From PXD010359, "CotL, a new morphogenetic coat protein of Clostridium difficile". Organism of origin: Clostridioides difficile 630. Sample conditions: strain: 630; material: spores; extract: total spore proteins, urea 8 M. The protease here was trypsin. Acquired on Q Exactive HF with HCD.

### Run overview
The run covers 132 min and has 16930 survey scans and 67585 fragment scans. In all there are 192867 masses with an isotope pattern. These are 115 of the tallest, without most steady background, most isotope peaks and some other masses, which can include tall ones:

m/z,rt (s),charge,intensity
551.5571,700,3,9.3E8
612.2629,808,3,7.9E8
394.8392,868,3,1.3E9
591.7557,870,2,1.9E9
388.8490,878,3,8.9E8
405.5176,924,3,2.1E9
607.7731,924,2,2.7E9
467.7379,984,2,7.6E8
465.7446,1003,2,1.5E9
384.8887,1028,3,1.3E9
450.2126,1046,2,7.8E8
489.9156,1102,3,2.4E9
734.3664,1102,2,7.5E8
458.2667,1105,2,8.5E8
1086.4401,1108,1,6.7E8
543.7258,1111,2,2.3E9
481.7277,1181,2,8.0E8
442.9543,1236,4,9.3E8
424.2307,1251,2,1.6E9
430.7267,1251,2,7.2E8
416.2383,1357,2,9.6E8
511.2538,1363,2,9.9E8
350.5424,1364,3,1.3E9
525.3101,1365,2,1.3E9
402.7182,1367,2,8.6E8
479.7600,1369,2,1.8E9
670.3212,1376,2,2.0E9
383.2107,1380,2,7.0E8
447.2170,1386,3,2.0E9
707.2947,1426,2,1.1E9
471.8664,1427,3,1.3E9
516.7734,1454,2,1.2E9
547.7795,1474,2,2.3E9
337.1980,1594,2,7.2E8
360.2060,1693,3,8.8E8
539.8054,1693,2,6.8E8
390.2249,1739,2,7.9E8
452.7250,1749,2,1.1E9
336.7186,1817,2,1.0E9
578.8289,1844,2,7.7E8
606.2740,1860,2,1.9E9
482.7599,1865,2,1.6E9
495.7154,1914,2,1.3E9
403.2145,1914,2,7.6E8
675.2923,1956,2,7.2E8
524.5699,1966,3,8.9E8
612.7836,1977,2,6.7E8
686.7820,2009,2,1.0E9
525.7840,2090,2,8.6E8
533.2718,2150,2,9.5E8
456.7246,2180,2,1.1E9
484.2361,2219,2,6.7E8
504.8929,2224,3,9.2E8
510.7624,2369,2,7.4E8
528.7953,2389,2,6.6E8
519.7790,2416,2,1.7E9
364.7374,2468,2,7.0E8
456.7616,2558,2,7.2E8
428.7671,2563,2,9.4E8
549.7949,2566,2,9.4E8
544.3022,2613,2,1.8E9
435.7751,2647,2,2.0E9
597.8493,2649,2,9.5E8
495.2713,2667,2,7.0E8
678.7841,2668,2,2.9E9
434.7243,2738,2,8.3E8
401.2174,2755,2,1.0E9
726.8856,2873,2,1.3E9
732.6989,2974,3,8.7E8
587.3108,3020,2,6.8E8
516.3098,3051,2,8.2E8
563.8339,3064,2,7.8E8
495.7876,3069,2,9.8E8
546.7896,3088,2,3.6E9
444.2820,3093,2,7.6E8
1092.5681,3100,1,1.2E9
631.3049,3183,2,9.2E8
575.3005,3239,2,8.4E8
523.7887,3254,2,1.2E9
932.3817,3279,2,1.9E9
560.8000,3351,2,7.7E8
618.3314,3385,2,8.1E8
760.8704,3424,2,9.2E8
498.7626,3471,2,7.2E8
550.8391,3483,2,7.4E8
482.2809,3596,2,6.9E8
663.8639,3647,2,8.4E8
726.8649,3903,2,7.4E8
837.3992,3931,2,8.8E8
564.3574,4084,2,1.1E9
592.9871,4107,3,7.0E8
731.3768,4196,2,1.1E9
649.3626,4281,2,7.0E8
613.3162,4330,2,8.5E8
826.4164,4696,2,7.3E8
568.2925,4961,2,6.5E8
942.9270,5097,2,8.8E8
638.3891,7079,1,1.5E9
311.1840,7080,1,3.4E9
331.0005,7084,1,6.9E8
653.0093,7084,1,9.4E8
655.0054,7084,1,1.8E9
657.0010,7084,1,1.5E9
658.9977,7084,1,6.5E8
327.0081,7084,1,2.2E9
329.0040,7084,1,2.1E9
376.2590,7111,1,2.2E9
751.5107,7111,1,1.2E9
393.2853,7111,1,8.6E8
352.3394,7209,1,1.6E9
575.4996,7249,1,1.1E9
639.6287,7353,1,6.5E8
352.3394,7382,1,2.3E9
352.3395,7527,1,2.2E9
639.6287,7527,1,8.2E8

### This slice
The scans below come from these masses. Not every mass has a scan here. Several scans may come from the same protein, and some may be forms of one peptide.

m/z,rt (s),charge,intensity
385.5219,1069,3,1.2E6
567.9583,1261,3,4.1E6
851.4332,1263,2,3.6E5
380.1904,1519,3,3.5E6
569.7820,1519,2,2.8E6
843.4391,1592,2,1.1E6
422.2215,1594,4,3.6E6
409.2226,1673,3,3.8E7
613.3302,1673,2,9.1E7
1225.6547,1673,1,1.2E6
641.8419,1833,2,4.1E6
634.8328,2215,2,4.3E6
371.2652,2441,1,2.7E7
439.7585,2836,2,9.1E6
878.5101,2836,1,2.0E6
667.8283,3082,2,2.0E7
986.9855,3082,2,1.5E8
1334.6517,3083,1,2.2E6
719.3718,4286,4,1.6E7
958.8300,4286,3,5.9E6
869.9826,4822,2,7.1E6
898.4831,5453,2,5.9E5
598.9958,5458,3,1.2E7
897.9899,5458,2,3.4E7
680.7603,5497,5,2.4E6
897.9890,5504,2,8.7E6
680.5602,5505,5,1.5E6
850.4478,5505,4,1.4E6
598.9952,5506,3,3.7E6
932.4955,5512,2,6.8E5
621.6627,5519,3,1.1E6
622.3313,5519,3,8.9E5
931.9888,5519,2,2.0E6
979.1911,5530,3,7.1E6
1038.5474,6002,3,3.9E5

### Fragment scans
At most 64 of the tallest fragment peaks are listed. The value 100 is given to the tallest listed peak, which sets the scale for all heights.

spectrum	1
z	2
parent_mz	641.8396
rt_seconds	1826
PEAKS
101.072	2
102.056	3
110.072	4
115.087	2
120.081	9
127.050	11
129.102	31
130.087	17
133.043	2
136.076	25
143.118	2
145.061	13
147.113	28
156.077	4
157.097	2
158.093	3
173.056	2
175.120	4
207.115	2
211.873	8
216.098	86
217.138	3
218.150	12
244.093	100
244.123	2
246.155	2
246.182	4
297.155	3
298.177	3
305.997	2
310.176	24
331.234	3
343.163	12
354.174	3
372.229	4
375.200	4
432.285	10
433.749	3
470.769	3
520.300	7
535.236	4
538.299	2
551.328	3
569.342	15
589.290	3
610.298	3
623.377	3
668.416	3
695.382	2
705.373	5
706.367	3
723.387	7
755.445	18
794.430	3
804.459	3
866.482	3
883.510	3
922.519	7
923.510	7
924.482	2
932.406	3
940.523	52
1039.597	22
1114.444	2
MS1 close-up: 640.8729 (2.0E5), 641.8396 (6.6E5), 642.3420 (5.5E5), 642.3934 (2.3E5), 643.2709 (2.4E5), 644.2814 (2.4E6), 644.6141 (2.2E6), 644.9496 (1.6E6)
Ranked matches:
- [+57.0215]-DAVGQSVHTIAK (confidence 85%)
From: Succinate-semialdehyde dehydrogenase (NAD(P)+) (sucD, Q185L7)
Fragment ions:
101.072  immonium Q
110.072  immonium H
129.102  y1-H2O+
130.087  y1-NH3+
145.061  a1+
147.113  y1+
157.097  internal VG
173.056  b1+
216.098  a2+
218.150  y2+
244.093  b2+
331.234  y3+
343.163  b3+
432.285  y4+
470.769  y9++
520.300  y10++
551.328  y5-H2O+
569.342  y5+
668.416  y6+
755.445  y7+
866.482  y8-NH3+
883.510  y8+
922.519  y9-H2O+
940.523  y9+
1039.597  y10+

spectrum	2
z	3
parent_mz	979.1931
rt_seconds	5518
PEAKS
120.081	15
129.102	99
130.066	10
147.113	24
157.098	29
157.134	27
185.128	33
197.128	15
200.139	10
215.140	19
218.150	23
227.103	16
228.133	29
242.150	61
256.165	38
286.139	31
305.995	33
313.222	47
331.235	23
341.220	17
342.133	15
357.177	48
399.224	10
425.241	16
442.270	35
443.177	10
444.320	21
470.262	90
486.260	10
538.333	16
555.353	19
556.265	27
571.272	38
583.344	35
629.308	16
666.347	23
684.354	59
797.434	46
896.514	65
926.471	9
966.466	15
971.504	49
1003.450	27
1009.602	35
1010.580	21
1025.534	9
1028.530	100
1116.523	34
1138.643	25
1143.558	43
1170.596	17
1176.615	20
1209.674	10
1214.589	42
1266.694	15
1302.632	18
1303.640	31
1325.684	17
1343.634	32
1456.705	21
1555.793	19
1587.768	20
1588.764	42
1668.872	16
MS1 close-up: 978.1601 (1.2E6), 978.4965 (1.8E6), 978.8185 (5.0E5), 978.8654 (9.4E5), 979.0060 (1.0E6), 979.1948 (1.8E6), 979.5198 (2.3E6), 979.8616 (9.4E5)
Ranked matches:
- IAGVEIPEDTKIIVIEADGPGEEDIIAK picked at isotope +1 (confidence 99%)
From: Succinate-semialdehyde dehydrogenase (NAD(P)+) (sucD, Q185L7)
Fragment ions:
129.102  y1-H2O+
147.113  y1+
157.098  internal GV
157.134  a2+
185.128  b2+
200.139  y2-H2O+
218.150  y2+
227.103  internal PE
228.133  internal AGV
242.150  b3+
286.139  internal GVE
313.222  y3-H2O+
331.235  y3+
341.220  b4+
342.133  internal PED
357.177  internal AGVE
399.224  internal GVEI
442.270  a5+
443.177  internal PEDT
444.320  y4+
470.262  b5+
486.260  y9++
555.353  a6+
571.272  internal PEDTK
583.344  b6+
684.354  internal PEDTKI
896.514  b17++
971.504  y9+
1028.530  y10+
1143.558  y11+
1176.615  y22++
1214.589  y12+
1266.694  b12+
1343.634  y13+
1456.705  y14+
1555.793  y15+
1668.872  y16+

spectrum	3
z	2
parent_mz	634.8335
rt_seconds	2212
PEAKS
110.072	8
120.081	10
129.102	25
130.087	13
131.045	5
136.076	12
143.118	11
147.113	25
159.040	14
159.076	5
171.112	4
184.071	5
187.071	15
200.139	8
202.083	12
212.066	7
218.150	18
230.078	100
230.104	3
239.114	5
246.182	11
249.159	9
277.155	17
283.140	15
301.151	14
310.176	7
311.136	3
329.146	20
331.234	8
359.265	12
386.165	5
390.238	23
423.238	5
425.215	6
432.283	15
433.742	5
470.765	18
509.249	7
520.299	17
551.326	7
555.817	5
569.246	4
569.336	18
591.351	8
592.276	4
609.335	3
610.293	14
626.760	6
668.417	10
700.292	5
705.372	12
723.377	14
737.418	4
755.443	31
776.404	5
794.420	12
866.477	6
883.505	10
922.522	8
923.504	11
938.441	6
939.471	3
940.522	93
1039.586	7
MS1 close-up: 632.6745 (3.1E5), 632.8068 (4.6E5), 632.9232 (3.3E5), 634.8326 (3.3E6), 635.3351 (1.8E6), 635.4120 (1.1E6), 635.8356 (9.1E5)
Relative to scan 1, this peptide measures about 14.01 Da lighter. Shared peaks include that scan's y5+, y6+, y7+, y8+, y9+, y9++, y10+ and y10++. Shifted by that mass: scan 1's b1+ to 159.040, b2+ to 230.078, b3+ to 329.146.
Ranked matches:
- [+43.0058]-DAVGQSVHTIAK (confidence 90%)
From: Succinate-semialdehyde dehydrogenase (NAD(P)+) (sucD, Q185L7)
Fragment ions:
110.072  immonium H
129.102  y1-H2O+
130.087  y1-NH3+
131.045  a1+
143.118  internal AV-CO
147.113  y1+
159.040  b1+
171.112  internal AV
200.139  y2-H2O+
202.083  a2+
212.066  b2-H2O+
218.150  y2+
230.078  b2+
239.114  internal HT
301.151  a3+
311.136  b3-H2O+
329.146  b3+
331.234  y3+
386.165  b4+
423.238  internal HTIA
425.215  internal SVHT
432.283  y4+
433.742  y8-NH3++
470.765  y9++
520.299  y10++
551.326  y5-H2O+
555.817  y11++
569.336  y5+
668.417  y6+
755.443  y7+
866.477  y8-NH3+
883.505  y8+
923.504  y9-NH3+
938.441  b9+
940.522  y9+
1039.586  y10+

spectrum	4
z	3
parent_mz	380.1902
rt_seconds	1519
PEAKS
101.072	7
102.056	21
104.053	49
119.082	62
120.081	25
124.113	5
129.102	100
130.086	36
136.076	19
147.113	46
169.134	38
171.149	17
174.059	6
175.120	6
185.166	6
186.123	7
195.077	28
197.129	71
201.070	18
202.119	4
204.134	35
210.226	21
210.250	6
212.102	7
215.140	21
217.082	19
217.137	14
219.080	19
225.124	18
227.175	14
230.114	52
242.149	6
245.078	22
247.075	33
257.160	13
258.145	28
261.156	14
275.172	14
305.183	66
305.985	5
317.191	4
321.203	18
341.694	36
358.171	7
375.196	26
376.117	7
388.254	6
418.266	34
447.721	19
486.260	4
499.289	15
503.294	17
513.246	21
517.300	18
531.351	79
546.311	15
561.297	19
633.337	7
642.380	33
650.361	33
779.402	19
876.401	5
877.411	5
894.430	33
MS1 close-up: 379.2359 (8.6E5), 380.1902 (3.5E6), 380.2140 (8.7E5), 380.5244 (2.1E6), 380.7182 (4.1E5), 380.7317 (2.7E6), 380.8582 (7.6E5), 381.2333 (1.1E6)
Ranked matches:
- IMDEFKNNK (confidence 99%)
From: Succinate-semialdehyde dehydrogenase (NAD(P)+) (sucD, Q185L7)
Fragment ions:
102.056  immonium E
104.053  immonium M
120.081  immonium F
129.102  y1-H2O+
130.086  y1-NH3+
147.113  y1+
217.137  a2+
261.156  y2+
358.171  y3-NH3+
375.196  y3+
376.117  internal MDE
447.721  y7++
486.260  y4-NH3+
503.294  y4+
513.246  y8++
633.337  y5-NH3+
650.361  y5+
779.402  y6+
877.411  y7-NH3+
894.430  y7+

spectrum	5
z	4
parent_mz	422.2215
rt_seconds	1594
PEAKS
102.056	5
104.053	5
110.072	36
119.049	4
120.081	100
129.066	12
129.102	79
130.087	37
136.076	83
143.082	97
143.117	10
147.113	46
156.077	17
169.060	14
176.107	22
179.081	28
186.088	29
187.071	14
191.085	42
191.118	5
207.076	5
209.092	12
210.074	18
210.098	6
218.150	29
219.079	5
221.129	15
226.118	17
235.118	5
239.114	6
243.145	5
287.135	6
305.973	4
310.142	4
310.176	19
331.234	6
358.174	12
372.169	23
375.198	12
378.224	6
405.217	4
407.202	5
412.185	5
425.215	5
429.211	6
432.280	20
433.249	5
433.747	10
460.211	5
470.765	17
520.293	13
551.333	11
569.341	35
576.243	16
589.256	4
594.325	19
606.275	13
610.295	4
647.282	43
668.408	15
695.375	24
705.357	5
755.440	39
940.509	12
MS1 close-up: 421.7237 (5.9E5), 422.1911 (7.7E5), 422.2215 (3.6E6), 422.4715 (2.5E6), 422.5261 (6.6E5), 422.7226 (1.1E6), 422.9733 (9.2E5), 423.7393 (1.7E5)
Relative to scan 1, the neutral mass is about 403.19 Da heavier. The peaks in common include scan 1's y3+, y4+, y5+, y6+, y7+, y9+, y9++ and y10++. Moved by the same mass: that scan's b1+ to 576.243 (b5+ here), b2+ to 647.282 (b6+ here).
Ranked matches:
- SMNKDAVGQSVHTIAK (confidence 99%)
From: Succinate-semialdehyde dehydrogenase (NAD(P)+) (sucD, Q185L7)
Fragment ions:
104.053  immonium M
110.072  immonium H
129.102  y1-H2O+
130.087  y1-NH3+
147.113  y1+
191.085  a2+
218.150  y2+
219.079  b2+
331.234  y3+
358.174  internal NKD
378.224  y7++
425.215  internal SVHT
429.211  internal NKDA
432.280  y4+
433.249  y8-H2O++
470.765  y9++
520.293  y10++
551.333  y5-H2O+
569.341  y5+
576.243  b5+
647.282  b6+
668.408  y6+
755.440  y7+
940.509  y9+

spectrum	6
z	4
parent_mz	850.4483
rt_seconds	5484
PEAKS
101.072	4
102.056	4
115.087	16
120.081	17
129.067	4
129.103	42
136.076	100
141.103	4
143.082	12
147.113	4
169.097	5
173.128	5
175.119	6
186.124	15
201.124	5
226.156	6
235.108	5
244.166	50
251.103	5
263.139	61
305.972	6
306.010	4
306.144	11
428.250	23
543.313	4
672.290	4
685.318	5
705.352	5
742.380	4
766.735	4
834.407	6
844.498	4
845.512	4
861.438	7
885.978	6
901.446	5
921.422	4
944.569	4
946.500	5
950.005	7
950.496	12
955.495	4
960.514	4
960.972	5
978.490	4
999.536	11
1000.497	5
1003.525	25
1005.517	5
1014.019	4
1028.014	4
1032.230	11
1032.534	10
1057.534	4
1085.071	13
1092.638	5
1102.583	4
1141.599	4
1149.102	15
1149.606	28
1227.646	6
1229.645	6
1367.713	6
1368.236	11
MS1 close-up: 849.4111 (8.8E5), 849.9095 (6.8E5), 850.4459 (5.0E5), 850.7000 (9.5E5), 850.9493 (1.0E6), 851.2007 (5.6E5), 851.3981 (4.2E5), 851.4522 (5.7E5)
Ranked matches:
- AAYSSGKPALGVGAGNVQC[+57.0215]IIDRDVDIKEAVPK (confidence 90%)
From: Succinate-semialdehyde dehydrogenase (NAD(P)+) (sucD, Q185L7)
Fragment ions:
101.072  immonium Q
102.056  immonium E
115.087  a2+
129.067  internal GA
129.103  y1-H2O+
136.076  immonium Y
141.103  internal PA-CO
143.082  b2+
147.113  y1+
169.097  internal PA
186.124  internal GK
226.156  y2-H2O+
235.108  internal AY
244.166  y2+
251.103  internal YS
306.144  b3+
428.250  internal KEAV
543.313  y5+
742.380  b17-NH3++
885.978  y15++
946.500  b10+
950.005  y16++
999.536  y17++
1003.525  b11+
1085.071  y19++
1102.583  b12+
1141.599  b13-H2O+
1149.102  y21++
1149.606  y21++ iso1

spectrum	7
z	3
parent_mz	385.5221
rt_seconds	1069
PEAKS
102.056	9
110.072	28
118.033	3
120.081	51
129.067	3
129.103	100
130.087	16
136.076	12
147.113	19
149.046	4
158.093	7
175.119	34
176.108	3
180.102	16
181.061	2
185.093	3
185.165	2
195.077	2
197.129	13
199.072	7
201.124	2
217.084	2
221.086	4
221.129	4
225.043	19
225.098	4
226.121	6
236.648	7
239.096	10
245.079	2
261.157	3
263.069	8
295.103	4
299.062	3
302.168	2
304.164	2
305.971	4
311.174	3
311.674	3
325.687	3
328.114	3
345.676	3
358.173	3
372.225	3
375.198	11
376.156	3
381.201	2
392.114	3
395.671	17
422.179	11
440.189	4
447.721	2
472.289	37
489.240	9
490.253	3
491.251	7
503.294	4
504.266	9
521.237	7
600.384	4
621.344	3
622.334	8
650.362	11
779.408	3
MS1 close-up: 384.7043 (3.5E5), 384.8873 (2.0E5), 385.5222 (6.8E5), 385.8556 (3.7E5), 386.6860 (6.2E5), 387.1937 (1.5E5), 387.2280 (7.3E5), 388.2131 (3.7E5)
Relative to scan 4, this peptide measures about 16.00 Da heavier. Shared peaks include scan 4's y1+, y2+, y3+, y4+, y5+, y6+ and y7++. Shifted by that mass, divided by the ion's charge: that scan's y8++ to 521.237.
Ranked matches:
- IM[+15.9949]DEFKNNK (confidence 99%)
From: Succinate-semialdehyde dehydrogenase (NAD(P)+) (sucD, Q185L7)
Fragment ions:
102.056  immonium E
120.081  immonium F
129.103  y1-H2O+
130.087  y1-NH3+
147.113  y1+
197.129  b2-CH4SO+
261.157  y2+
325.687  y5++
358.173  y3-NH3+
375.198  y3+
376.156  b3+
381.201  y6-H2O++
392.114  internal M[+15.9949]DE
447.721  y7++
489.240  y8-CH4SO++
503.294  y4+
521.237  y8++
650.362  y5+
779.408  y6+

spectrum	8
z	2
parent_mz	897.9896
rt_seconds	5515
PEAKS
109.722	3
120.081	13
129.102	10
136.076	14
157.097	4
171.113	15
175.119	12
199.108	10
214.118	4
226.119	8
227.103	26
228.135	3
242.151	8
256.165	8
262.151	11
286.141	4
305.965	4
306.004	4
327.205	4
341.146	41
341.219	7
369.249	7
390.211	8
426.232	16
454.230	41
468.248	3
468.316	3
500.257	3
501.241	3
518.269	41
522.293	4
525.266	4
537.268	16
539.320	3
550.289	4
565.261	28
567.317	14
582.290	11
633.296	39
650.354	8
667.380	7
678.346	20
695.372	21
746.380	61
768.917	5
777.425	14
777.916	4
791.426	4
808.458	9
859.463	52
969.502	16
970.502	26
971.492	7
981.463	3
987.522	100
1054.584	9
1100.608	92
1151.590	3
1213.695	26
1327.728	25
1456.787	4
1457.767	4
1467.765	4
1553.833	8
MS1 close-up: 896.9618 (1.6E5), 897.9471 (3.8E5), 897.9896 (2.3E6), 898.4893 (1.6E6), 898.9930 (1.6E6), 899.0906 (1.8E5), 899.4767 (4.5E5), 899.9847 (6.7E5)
Ranked matches:
- IGAPENLIQILDQQSR (confidence 99%)
From: Succinate-semialdehyde dehydrogenase (NAD(P)+) (sucD, Q185L7)
Fragment ions:
171.113  b2+
175.119  y1+
199.108  internal PE-CO
226.119  internal GAP
227.103  internal PE
228.135  internal NL
242.151  b3+
262.151  y2+
341.146  internal PEN
341.219  internal NLI
390.211  y3+
454.230  internal PENL
468.248  b5+
468.316  internal LIQI
500.257  y4-H2O+
501.241  y4-NH3+
518.269  y4+
565.261  b6-NH3+
567.317  internal PENLI
582.290  b6+
633.296  y5+
667.380  a7+
678.346  b7-NH3+
695.372  b7+
746.380  y6+
777.425  y13++
791.426  b8-NH3+
808.458  b8+
859.463  y7+
970.502  y8-NH3+
987.522  y8+
1100.608  y9+
1213.695  y10+
1327.728  y11+
1456.787  y12+
1553.833  y13+

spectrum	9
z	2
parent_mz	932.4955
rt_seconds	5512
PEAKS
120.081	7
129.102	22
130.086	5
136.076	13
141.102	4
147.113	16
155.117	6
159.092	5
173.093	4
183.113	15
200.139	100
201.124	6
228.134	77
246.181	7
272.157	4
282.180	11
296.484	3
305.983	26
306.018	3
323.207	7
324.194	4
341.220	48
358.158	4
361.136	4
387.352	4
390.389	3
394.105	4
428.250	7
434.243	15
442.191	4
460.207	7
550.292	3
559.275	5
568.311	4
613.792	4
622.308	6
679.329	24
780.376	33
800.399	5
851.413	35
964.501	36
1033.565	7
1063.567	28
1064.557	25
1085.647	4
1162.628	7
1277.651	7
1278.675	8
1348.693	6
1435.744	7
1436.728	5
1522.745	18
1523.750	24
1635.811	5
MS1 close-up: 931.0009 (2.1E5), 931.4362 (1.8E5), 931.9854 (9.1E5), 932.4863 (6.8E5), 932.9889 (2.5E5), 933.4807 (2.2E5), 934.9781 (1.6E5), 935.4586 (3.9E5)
Ranked matches:
- NLISSADVVIATGGMGMVK picked at isotope +1 (confidence 99%)
From: Succinate-semialdehyde dehydrogenase (NAD(P)+) (sucD, Q185L7)
Fragment ions:
129.102  y1-H2O+
130.086  y1-NH3+
147.113  y1+
173.093  internal AT
183.113  internal IS-H2O
200.139  a2+
201.124  internal IS
228.134  b2+
246.181  y2+
323.207  b3-H2O+
324.194  b3-NH3+
341.220  b3+
361.136  internal SSAD
428.250  b4+
434.243  y4+
568.311  b6-H2O+
622.308  y6+
679.329  y7+
780.376  y8+
800.399  b8+
851.413  y9+
964.501  y10+
1063.567  y11+
1162.628  y12+
1277.651  y13+
1348.693  y14+
1435.744  y15+
1522.745  y16+
1523.750  y16+ iso1

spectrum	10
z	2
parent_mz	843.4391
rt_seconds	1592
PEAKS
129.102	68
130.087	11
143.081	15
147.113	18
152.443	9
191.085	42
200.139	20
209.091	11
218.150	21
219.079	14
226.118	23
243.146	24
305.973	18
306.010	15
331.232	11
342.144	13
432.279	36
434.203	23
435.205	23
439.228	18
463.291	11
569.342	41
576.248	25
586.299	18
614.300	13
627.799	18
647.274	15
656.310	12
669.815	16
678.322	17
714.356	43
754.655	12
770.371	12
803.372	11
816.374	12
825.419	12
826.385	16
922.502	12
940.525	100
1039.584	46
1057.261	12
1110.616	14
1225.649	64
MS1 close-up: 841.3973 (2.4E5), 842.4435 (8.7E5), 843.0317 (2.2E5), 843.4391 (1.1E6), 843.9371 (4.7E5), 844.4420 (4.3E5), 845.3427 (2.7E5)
The same neutral mass as scan 5, at another charge and at about the same time. The peaks in common include scan 5's b5+, b6+, y1+, y2+, y3+, y4+, y5+ and y9+.
Ranked matches:
- SMNKDAVGQSVHTIAK (confidence 99%)
From: Succinate-semialdehyde dehydrogenase (NAD(P)+) (sucD, Q185L7)
Fragment ions:
129.102  y1-H2O+
130.087  y1-NH3+
147.113  y1+
191.085  a2+
200.139  y2-H2O+
218.150  y2+
219.079  b2+
243.146  internal NK
331.232  y3+
432.279  y4+
569.342  y5+
576.248  b5+
627.799  b12++
647.274  b6+
669.815  b13-NH3++
678.322  b13++
770.371  b15++
803.372  b8+
922.502  y9-H2O+
940.525  y9+
1039.584  y10+
1110.616  y11+
1225.649  y12+

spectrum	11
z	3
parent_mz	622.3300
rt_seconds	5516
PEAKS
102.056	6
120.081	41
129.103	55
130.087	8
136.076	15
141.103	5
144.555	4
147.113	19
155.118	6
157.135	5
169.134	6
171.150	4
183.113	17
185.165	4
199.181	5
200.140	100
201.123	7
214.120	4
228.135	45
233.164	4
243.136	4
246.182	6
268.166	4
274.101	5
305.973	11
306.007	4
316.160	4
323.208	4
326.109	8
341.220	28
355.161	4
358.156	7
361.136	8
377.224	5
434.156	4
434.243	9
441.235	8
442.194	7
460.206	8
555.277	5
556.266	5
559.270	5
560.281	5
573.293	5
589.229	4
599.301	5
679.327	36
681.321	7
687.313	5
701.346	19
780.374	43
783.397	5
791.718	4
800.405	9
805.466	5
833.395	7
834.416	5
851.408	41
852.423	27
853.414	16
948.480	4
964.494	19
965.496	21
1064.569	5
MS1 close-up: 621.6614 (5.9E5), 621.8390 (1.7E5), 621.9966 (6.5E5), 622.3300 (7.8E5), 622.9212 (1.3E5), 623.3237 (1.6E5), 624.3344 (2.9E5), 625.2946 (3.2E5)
Ranked matches:
- NLISSADVVIATGGMGMVK picked at isotope +2 (confidence 99%)
From: Succinate-semialdehyde dehydrogenase (NAD(P)+) (sucD, Q185L7)
Fragment ions:
129.103  y1-H2O+
130.087  y1-NH3+
147.113  y1+
183.113  internal IS-H2O
200.140  a2+
201.123  internal IS
228.135  b2+
246.182  y2+
274.101  internal SAD
323.208  b3-H2O+
341.220  b3+
361.136  internal SSAD
377.224  y3+
434.243  y4+
679.327  y7+
701.346  b7+
780.374  y8+
783.397  b8-NH3+
800.405  b8+
833.395  y9-H2O+
851.408  y9+
964.494  y10+
965.496  y10+ iso1

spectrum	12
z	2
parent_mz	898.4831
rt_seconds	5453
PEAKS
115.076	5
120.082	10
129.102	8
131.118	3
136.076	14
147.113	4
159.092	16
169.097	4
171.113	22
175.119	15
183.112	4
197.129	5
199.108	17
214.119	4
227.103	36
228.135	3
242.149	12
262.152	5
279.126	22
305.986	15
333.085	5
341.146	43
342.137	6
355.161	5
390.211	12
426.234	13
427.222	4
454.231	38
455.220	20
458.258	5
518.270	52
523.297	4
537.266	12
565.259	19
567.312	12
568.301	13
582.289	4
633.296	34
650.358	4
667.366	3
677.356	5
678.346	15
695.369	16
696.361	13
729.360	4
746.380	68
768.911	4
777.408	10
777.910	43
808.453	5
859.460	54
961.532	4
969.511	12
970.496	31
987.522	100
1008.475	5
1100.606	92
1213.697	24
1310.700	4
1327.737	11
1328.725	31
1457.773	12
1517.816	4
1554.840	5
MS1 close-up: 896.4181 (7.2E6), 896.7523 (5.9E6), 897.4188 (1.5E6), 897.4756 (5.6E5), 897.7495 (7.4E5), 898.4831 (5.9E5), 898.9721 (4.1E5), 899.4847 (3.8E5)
Compared with scan 8, the neutral mass is about 0.99 Da heavier. The peaks in common include that scan's y3+, y4+, y5+, y6+, y7+, y8+, y9+ and y10+. Shifted by that mass, divided by the ion's charge: scan 8's b7+ to 696.361, y11+ to 1328.725, y12+ to 1457.773, y13++ to 777.910.
Ranked matches:
- IGAPEN[+0.9840]LIQILDQQSR (confidence 80%)
- IGAPENLIQILDQQSR picked at isotope +1 (confidence 15%)
The 1 Da shift has two readings: isotope or deamidation.
From: Succinate-semialdehyde dehydrogenase (NAD(P)+) (sucD, Q185L7)
Fragment ions (first sequence):
169.097  internal AP
171.113  b2+
175.119  y1+
199.108  internal PE-CO
227.103  internal PE
242.149  b3+
262.152  y2+
355.161  internal GAPE
390.211  y3+
518.270  y4+
565.259  b6-H2O+
568.301  internal PEN[+0.9840]LI
633.296  y5+
678.346  b7-H2O+
696.361  b7+
729.360  y6-NH3+
746.380  y6+
768.911  y13-H2O++
777.910  y13++
859.460  y7+
969.511  y8-H2O+
970.496  y8-NH3+
987.522  y8+
1100.606  y9+
1213.697  y10+
1310.700  y11-H2O+
1328.725  y11+
1457.773  y12+

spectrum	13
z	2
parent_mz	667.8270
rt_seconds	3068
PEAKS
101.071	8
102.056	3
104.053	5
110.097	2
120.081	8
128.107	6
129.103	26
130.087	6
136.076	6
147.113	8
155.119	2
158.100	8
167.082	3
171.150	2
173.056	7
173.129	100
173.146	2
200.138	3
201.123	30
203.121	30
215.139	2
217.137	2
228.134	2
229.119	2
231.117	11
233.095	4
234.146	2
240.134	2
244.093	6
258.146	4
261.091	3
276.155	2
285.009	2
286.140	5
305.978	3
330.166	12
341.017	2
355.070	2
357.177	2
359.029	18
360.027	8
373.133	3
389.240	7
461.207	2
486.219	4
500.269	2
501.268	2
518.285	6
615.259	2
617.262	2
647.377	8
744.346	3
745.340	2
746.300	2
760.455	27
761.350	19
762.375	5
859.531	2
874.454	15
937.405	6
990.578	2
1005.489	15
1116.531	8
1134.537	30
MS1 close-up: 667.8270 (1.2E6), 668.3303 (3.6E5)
Ranked matches:
- TVEMINEELEK (confidence 99%)
From: Succinate-semialdehyde dehydrogenase (NAD(P)+) (sucD, Q185L7)
Fragment ions:
102.056  immonium E
104.053  immonium M
129.103  y1-H2O+
130.087  y1-NH3+
147.113  y1+
173.129  a2+
200.138  internal IN-CO
201.123  b2+
228.134  internal IN
229.119  internal VE
233.095  internal EM-CO
244.093  internal NE
258.146  y2-H2O+
261.091  internal EM
276.155  y2+
330.166  b3+
357.177  internal INE
373.133  internal NEE
389.240  y3+
461.207  b4+
486.219  internal INEE
500.269  y4-H2O+
518.285  y4+
744.346  y6-NH3+
874.454  y7+
1005.489  y8+
1116.531  y9-H2O+
1134.537  y9+

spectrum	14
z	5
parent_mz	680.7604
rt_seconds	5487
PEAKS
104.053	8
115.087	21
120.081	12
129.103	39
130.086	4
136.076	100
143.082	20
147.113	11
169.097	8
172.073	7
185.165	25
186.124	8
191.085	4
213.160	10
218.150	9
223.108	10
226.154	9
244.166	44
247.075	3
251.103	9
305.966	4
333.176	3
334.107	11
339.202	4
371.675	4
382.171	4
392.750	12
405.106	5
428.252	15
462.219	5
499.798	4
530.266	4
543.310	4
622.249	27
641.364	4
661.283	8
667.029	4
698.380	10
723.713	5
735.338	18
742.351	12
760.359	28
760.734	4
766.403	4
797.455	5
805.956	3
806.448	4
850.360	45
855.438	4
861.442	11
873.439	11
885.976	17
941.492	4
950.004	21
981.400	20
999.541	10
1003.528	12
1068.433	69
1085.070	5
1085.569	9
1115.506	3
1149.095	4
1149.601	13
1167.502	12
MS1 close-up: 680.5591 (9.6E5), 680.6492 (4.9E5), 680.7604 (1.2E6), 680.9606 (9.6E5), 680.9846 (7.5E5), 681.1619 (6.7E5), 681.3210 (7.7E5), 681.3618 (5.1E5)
Ranked matches:
- AAYSSGKPALGVGAGNVQC[+57.0215]IIDRDVDIKEAVPK picked at isotope +1 (confidence 85%)
From: Succinate-semialdehyde dehydrogenase (NAD(P)+) (sucD, Q185L7)
Fragment ions:
115.087  a2+
129.103  y1-H2O+
130.086  y1-NH3+
136.076  immonium Y
143.082  b2+
147.113  y1+
226.154  y2-H2O+
244.166  y2+
339.202  internal PALG
392.750  y7++
428.252  internal KEAV
499.798  y9++
543.310  y5+
723.713  y19+++
766.403  y21+++
797.455  y14-NH3++
805.956  y14++
885.976  y15++
941.492  y16-NH3++
950.004  y16++
999.541  y17++
1003.528  b11+
1085.070  y19++
1085.569  b12-NH3+
1149.095  y21++
1149.601  y21++ iso1

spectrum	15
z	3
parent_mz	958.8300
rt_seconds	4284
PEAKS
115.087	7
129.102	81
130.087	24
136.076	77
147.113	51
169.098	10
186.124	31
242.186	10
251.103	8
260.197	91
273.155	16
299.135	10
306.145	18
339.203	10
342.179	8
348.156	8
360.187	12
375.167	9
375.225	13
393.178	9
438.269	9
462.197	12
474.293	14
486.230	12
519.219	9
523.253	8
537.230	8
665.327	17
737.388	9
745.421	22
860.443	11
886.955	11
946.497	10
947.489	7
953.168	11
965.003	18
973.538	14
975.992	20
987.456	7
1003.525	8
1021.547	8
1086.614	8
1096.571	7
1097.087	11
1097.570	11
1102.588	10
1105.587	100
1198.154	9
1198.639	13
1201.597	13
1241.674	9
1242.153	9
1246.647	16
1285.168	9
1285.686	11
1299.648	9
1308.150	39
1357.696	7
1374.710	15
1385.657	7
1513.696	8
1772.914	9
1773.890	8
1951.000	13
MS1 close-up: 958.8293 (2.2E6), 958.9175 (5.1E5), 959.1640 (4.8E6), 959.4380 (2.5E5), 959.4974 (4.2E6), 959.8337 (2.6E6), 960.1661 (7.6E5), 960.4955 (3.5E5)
Compared with scan 6, the neutral mass is about 524.30 Da lighter. Shared peaks include scan 6's b3+, b10+, b11+, b12+ and y1+. Moved by the same mass, divided by the ion's charge: scan 6's y17++ to 737.388 (y12++ here), y21++ to 886.955 (y16++ here).
Ranked matches:
- AAYSSGKPALGVGAGNVQC[+57.0215]IIDRDVDIK (confidence 99%)
From: Succinate-semialdehyde dehydrogenase (NAD(P)+) (sucD, Q185L7)
Fragment ions:
115.087  a2+
129.102  y1-H2O+
130.087  y1-NH3+
136.076  immonium Y
147.113  y1+
169.098  internal PA
186.124  internal GK
242.186  y2-H2O+
251.103  internal YS
260.197  y2+
273.155  internal SGK
306.145  b3+
339.203  internal PALG
342.179  internal NVQ
360.187  internal SSGK
375.167  b4-H2O+
375.225  y3+
393.178  b4+
438.269  internal PALGV
462.197  b5-H2O+
474.293  y4+
486.230  internal DRDV
519.219  b6-H2O+
537.230  b6+
665.327  b7+
737.388  y12++
745.421  y6+
860.443  y7+
886.955  y16++
946.497  b10+
953.168  prec-NH3+++
965.003  y18++
973.538  y8+
1003.525  b11+
1021.547  y19++
1086.614  y9+
1096.571  y21-H2O++
1097.087  y21-NH3++
1102.588  b12+
1105.587  y21++
1198.154  y23++
1241.674  y24++
1246.647  y10+
1285.168  y25++
1299.648  b26-NH3++
1308.150  b26++
1357.696  y11-NH3+
1374.710  y11+
1772.914  y16+

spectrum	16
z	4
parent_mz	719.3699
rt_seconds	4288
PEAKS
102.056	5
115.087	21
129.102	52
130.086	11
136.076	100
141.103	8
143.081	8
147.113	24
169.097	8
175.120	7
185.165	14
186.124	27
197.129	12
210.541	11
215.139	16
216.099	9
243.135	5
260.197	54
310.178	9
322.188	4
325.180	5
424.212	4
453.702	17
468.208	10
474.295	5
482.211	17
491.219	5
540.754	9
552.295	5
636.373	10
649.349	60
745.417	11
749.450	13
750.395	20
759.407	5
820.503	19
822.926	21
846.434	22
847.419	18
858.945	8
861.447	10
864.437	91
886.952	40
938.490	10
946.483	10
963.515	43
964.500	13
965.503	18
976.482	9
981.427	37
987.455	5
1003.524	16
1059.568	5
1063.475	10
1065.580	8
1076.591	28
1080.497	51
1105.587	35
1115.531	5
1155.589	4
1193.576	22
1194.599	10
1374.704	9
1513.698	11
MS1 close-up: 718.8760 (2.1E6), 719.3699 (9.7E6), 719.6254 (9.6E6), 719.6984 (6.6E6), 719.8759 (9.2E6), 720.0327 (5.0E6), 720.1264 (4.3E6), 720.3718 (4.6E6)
Same neutral mass as scan 15, in a different charge state and at about the same time. The peaks in common include that scan's b11+, y1+, y2+, y4+, y6+, y11+, y16++ and y21++.
Ranked matches:
- AAYSSGKPALGVGAGNVQC[+57.0215]IIDRDVDIK (confidence 90%)
From: Succinate-semialdehyde dehydrogenase (NAD(P)+) (sucD, Q185L7)
Fragment ions:
115.087  a2+
129.102  y1-H2O+
130.086  y1-NH3+
136.076  immonium Y
143.081  b2+
147.113  y1+
260.197  y2+
325.180  y8+++
474.295  y4+
745.417  y6+
822.926  y14++
886.952  y16++
946.483  b10+
1003.524  b11+
1105.587  y21++
1374.704  y11+

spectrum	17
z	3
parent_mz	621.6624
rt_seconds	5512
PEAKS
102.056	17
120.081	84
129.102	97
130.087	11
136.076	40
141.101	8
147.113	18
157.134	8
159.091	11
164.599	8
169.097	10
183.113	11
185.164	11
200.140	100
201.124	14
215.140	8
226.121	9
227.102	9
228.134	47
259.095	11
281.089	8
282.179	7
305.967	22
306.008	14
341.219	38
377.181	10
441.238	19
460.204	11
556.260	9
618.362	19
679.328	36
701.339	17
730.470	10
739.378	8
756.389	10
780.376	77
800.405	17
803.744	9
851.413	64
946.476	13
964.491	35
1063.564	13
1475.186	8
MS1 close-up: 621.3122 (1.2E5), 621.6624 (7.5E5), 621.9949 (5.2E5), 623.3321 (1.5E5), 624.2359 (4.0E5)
Ranked matches:
- NLISSADVVIATGGMGMVK (confidence 99%)
From: Succinate-semialdehyde dehydrogenase (NAD(P)+) (sucD, Q185L7)
Fragment ions:
129.102  y1-H2O+
130.087  y1-NH3+
147.113  y1+
183.113  internal IS-H2O
200.140  a2+
201.124  internal IS
228.134  b2+
341.219  b3+
679.328  y7+
780.376  y8+
851.413  y9+
946.476  y10-H2O+
964.491  y10+
1063.564  y11+

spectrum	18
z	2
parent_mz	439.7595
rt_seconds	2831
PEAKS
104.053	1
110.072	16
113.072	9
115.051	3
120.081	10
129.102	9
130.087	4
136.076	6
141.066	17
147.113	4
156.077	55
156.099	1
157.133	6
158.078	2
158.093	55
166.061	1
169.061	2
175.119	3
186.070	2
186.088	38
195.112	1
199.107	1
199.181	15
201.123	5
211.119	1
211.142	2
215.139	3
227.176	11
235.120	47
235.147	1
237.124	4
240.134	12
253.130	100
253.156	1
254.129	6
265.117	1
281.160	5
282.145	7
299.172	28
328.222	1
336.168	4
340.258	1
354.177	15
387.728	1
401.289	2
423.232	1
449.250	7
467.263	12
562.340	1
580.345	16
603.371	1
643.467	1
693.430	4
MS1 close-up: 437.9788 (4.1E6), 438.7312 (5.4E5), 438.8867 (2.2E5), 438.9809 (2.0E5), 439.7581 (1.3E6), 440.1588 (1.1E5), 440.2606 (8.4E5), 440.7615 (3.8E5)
Ranked matches:
- NAIIITPH (confidence 99%)
From: Succinate-semialdehyde dehydrogenase (NAD(P)+) (sucD, Q185L7)
Fragment ions:
110.072  immonium H
156.077  y1+
158.093  a2+
169.061  b2-NH3+
186.088  b2+
199.107  internal TP
199.181  internal II-CO
215.139  internal IT
227.176  internal II
235.120  y2-H2O+
253.130  y2+
281.160  b3-H2O+
282.145  b3-NH3+
299.172  b3+
328.222  internal IIT
336.168  y3-H2O+
340.258  internal III
354.177  y3+
449.250  y4-H2O+
467.263  y4+
562.340  y5-H2O+
580.345  y5+
693.430  y6+

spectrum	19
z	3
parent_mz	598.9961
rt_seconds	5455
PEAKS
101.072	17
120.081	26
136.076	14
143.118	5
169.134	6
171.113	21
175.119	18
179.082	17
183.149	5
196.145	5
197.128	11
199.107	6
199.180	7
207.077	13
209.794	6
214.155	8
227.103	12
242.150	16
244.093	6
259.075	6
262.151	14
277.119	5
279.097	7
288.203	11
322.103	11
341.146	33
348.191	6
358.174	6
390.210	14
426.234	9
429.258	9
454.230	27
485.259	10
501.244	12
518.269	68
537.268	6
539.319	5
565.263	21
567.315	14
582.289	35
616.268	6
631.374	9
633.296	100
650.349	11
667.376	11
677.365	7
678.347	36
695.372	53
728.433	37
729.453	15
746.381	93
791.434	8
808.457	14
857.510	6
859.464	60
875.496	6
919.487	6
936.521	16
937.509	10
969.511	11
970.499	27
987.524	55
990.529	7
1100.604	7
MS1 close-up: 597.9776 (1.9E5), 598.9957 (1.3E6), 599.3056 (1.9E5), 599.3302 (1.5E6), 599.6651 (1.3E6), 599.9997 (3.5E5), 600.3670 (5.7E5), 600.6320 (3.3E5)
Same neutral mass as scan 8, in a different charge state. Recurring here: scan 8's y2+, y3+, y4+, y5+, y6+, y7+, y8+ and y9+.
Ranked matches:
- IGAPENLIQILDQQSR (confidence 99%)
From: Succinate-semialdehyde dehydrogenase (NAD(P)+) (sucD, Q185L7)
Fragment ions:
101.072  immonium Q
143.118  a2+
171.113  b2+
175.119  y1+
199.107  internal PE-CO
214.155  a3+
227.103  internal PE
242.150  b3+
244.093  internal EN
262.151  y2+
341.146  internal PEN
390.210  y3+
454.230  internal PENL
485.259  y8-H2O++
501.244  y4-NH3+
518.269  y4+
565.263  b6-NH3+
567.315  internal PENLI
582.289  b6+
616.268  y5-NH3+
633.296  y5+
667.376  a7+
677.365  b7-H2O+
678.347  b7-NH3+
695.372  b7+
746.381  y6+
791.434  b8-NH3+
808.457  b8+
859.464  y7+
919.487  b9-NH3+
936.521  b9+
969.511  y8-H2O+
970.499  y8-NH3+
987.524  y8+
1100.604  y9+

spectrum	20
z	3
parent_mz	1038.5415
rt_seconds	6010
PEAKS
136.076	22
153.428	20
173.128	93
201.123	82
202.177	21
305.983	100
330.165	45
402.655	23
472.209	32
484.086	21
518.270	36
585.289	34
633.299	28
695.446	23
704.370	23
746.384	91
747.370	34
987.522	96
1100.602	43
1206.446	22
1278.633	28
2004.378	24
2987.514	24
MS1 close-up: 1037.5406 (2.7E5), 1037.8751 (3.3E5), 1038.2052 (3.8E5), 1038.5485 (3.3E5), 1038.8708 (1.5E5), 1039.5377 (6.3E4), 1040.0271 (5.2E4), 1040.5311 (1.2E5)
Ranked matches:
- TVEMINEELEKIGAPENLIQILDQQSR picked at isotope +3 (confidence 85%)
From: Succinate-semialdehyde dehydrogenase (NAD(P)+) (sucD, Q185L7)
Fragment ions:
173.128  a2+
201.123  b2+
330.165  b3+
518.270  y4+
633.299  y5+
746.384  y6+
987.522  y8+
1100.602  y9+

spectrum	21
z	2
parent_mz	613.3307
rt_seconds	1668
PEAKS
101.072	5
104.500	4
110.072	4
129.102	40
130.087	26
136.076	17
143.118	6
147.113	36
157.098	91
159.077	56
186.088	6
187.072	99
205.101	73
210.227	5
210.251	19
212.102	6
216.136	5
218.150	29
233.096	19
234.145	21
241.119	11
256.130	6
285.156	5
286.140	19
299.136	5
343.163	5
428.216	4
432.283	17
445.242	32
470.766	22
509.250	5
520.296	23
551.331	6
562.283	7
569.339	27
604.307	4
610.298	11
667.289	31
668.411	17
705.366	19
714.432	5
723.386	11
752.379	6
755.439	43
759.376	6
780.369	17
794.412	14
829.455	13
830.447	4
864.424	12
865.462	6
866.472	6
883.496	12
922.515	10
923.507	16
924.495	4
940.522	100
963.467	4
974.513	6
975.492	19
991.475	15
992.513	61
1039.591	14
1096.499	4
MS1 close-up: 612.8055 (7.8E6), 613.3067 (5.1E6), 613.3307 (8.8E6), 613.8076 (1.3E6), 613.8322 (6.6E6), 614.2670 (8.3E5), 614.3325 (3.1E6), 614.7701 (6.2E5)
Compared with scan 1, the neutral mass is about 57.02 Da lighter. The peaks in common include scan 1's y5+, y6+, y7+, y8+, y9+, y9++, y10+ and y10++. Moved by the same mass: scan 1's b2+ to 187.072, b3+ to 286.140.
Ranked matches:
- DAVGQSVHTIAK (confidence 99%)
From: Succinate-semialdehyde dehydrogenase (NAD(P)+) (sucD, Q185L7)
Fragment ions:
101.072  immonium Q
110.072  immonium H
129.102  y1-H2O+
130.087  y1-NH3+
147.113  y1+
157.098  internal VG
159.077  a2+
186.088  internal GQ
187.072  b2+
218.150  y2+
285.156  internal VGQ
286.140  b3+
343.163  b4+
432.283  y4+
470.766  y9++
520.296  y10++
551.331  y5-H2O+
569.339  y5+
668.411  y6+
755.439  y7+
866.472  y8-NH3+
883.496  y8+
922.515  y9-H2O+
940.522  y9+
1039.591  y10+
Probable second peptide in the scan: TMYDRIPNSK (2+, m/z 612.81): b2+ 233.096, y2+ 234.145, y4+ 445.242, b5+ 667.289, y6+ 714.432, b6+ 780.369, y7+ 829.455, y8+ 992.513

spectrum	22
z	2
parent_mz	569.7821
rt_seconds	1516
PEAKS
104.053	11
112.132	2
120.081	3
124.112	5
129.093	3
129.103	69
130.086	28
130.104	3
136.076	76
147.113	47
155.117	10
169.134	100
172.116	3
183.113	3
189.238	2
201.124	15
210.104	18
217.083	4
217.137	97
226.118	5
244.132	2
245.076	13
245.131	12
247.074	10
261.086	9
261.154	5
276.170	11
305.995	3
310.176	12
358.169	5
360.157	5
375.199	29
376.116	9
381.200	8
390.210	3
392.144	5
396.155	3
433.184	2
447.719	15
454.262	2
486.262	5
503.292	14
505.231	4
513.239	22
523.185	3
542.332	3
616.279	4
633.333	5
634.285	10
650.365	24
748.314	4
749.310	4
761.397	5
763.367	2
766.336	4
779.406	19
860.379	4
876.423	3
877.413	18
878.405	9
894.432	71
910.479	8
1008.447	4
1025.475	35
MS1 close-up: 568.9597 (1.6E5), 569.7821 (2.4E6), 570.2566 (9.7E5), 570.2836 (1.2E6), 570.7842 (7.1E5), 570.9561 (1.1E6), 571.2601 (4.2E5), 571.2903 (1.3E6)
Same neutral mass as scan 4, in a different charge state and at about the same time. The peaks in common include scan 4's y2+, y3+, y4+, y5+, y6+, y7+, y7++ and y8++.
Ranked matches:
- IMDEFKNNK (confidence 99%)
From: Succinate-semialdehyde dehydrogenase (NAD(P)+) (sucD, Q185L7)
Fragment ions:
104.053  immonium M
120.081  immonium F
129.103  y1-H2O+
130.086  y1-NH3+
130.104  y1-H2O+ iso1
147.113  y1+
217.083  internal DE-CO
217.137  a2+
244.132  y2-NH3+
245.076  internal DE
245.131  b2+
247.074  internal MD
261.154  y2+
276.170  internal FK
358.169  y3-NH3+
360.157  b3+
375.199  y3+
376.116  internal MDE
381.200  y6-H2O++
390.210  y6++
392.144  internal DEF
447.719  y7++
486.262  y4-NH3+
503.292  y4+
513.239  y8++
523.185  internal MDEF
633.333  y5-NH3+
650.365  y5+
761.397  y6-H2O+
779.406  y6+
876.423  y7-H2O+
877.413  y7-NH3+
878.405  b7+
894.432  y7+
1008.447  y8-NH3+
1025.475  y8+

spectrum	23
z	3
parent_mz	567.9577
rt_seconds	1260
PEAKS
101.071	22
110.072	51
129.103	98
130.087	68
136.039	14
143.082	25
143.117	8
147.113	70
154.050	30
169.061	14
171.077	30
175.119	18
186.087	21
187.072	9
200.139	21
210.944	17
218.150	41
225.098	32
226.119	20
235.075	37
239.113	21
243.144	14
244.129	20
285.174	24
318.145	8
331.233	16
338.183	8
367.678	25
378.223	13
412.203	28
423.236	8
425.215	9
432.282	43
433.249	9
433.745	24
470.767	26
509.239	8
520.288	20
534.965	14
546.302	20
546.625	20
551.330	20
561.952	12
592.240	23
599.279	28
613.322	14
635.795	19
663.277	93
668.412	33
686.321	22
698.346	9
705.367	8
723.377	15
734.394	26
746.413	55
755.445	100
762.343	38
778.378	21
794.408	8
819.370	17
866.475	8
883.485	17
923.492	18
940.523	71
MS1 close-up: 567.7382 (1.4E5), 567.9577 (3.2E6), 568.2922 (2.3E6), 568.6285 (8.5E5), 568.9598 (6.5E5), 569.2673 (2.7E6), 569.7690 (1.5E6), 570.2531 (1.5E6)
Relative to scan 10, this peptide measures about 15.99 Da heavier. Shared peaks include that scan's y1+, y2+, y3+, y4+ and y9+. Moved by the same mass, divided by the ion's charge: scan 10's b5+ to 592.240, b6+ to 663.277, b8+ to 819.370, b12++ to 635.795, b13++ to 686.321.
Ranked matches:
- SM[+15.9949]NKDAVGQSVHTIAK (confidence 99%)
From: Succinate-semialdehyde dehydrogenase (NAD(P)+) (sucD, Q185L7)
Fragment ions:
101.071  immonium Q
110.072  immonium H
129.103  y1-H2O+
130.087  y1-NH3+
147.113  y1+
171.077  b2-CH4SO+
186.087  internal GQ
187.072  internal DA
200.139  y2-H2O+
218.150  y2+
235.075  b2+
239.113  b4++
243.144  internal NK
244.129  internal KD
285.174  y5++
331.233  y3+
338.183  internal VHT
378.223  y7++
423.236  internal HTIA
425.215  internal SVHT
432.282  y4+
433.249  y8-H2O++
433.745  y8-NH3++
470.767  y9++
520.288  y10++
546.625  prec-CH4SO+++
551.330  y5-H2O+
561.952  prec-H2O+++
592.240  b5+
599.279  b6-CH4SO+
613.322  y12++
635.795  b12++
663.277  b6+
668.412  y6+
686.321  b13++
698.346  b7-CH4SO+
734.394  y14++
755.445  y7+
762.343  b7+
778.378  b15++
819.370  b8+
866.475  y8-NH3+
883.485  y8+
923.492  y9-NH3+
940.523  y9+

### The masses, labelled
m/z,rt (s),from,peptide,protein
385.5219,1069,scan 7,IM[+15.9949]DEFKNNK,sucD
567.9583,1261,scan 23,SM[+15.9949]NKDAVGQSVHTIAK,sucD
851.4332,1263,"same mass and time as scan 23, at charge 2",SM[+15.9949]NKDAVGQSVHTIAK,sucD
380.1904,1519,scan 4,IMDEFKNNK,sucD
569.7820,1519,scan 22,IMDEFKNNK,sucD
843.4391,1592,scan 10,SMNKDAVGQSVHTIAK,sucD
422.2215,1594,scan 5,SMNKDAVGQSVHTIAK,sucD
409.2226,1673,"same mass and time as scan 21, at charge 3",DAVGQSVHTIAK,sucD
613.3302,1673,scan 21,DAVGQSVHTIAK,sucD
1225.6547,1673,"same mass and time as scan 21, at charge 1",DAVGQSVHTIAK,sucD
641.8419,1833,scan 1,[+57.0215]-DAVGQSVHTIAK,sucD
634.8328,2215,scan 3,[+43.0058]-DAVGQSVHTIAK,sucD
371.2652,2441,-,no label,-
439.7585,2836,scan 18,NAIIITPH,sucD
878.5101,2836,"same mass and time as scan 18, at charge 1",NAIIITPH,sucD
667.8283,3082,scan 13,TVEMINEELEK,sucD
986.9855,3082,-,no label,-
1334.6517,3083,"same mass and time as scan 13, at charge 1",TVEMINEELEK,sucD
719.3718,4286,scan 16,AAYSSGKPALGVGAGNVQC[+57.0215]IIDRDVDIK,sucD
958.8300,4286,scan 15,AAYSSGKPALGVGAGNVQC[+57.0215]IIDRDVDIK,sucD
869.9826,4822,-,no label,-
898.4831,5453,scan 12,IGAPEN[+0.9840]LIQILDQQSR (uncertain),sucD
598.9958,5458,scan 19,IGAPENLIQILDQQSR,sucD
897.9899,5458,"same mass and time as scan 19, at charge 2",IGAPENLIQILDQQSR,sucD
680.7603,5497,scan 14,AAYSSGKPALGVGAGNVQC[+57.0215]IIDRDVDIKEAVPK picked at isotope +1,sucD
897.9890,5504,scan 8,IGAPENLIQILDQQSR,sucD
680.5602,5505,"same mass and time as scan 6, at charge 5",AAYSSGKPALGVGAGNVQC[+57.0215]IIDRDVDIKEAVPK,sucD
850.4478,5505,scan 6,AAYSSGKPALGVGAGNVQC[+57.0215]IIDRDVDIKEAVPK,sucD
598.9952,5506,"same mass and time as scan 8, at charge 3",IGAPENLIQILDQQSR,sucD
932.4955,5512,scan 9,NLISSADVVIATGGMGMVK picked at isotope +1,sucD
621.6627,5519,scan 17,NLISSADVVIATGGMGMVK,sucD
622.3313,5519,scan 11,NLISSADVVIATGGMGMVK picked at isotope +2,sucD
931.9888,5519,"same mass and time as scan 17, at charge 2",NLISSADVVIATGGMGMVK,sucD
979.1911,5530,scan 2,IAGVEIPEDTKIIVIEADGPGEEDIIAK picked at isotope +1,sucD
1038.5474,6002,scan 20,TVEMINEELEKIGAPENLIQILDQQSR picked at isotope +3,sucD

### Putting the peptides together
- Scans 1, 2, 3, 4, 5, 6, 7, 8, 9, 10, 11, 12, 13, 14, 15, 16, 17, 18, 19, 20, 21, 22 and 23: 11 peptides of Succinate-semialdehyde dehydrogenase (NAD(P)+) (sucD, Q185L7). These scans cover residues 139-146, 156-182, 187-238, 267-275 and 297-340 of its 463 residues.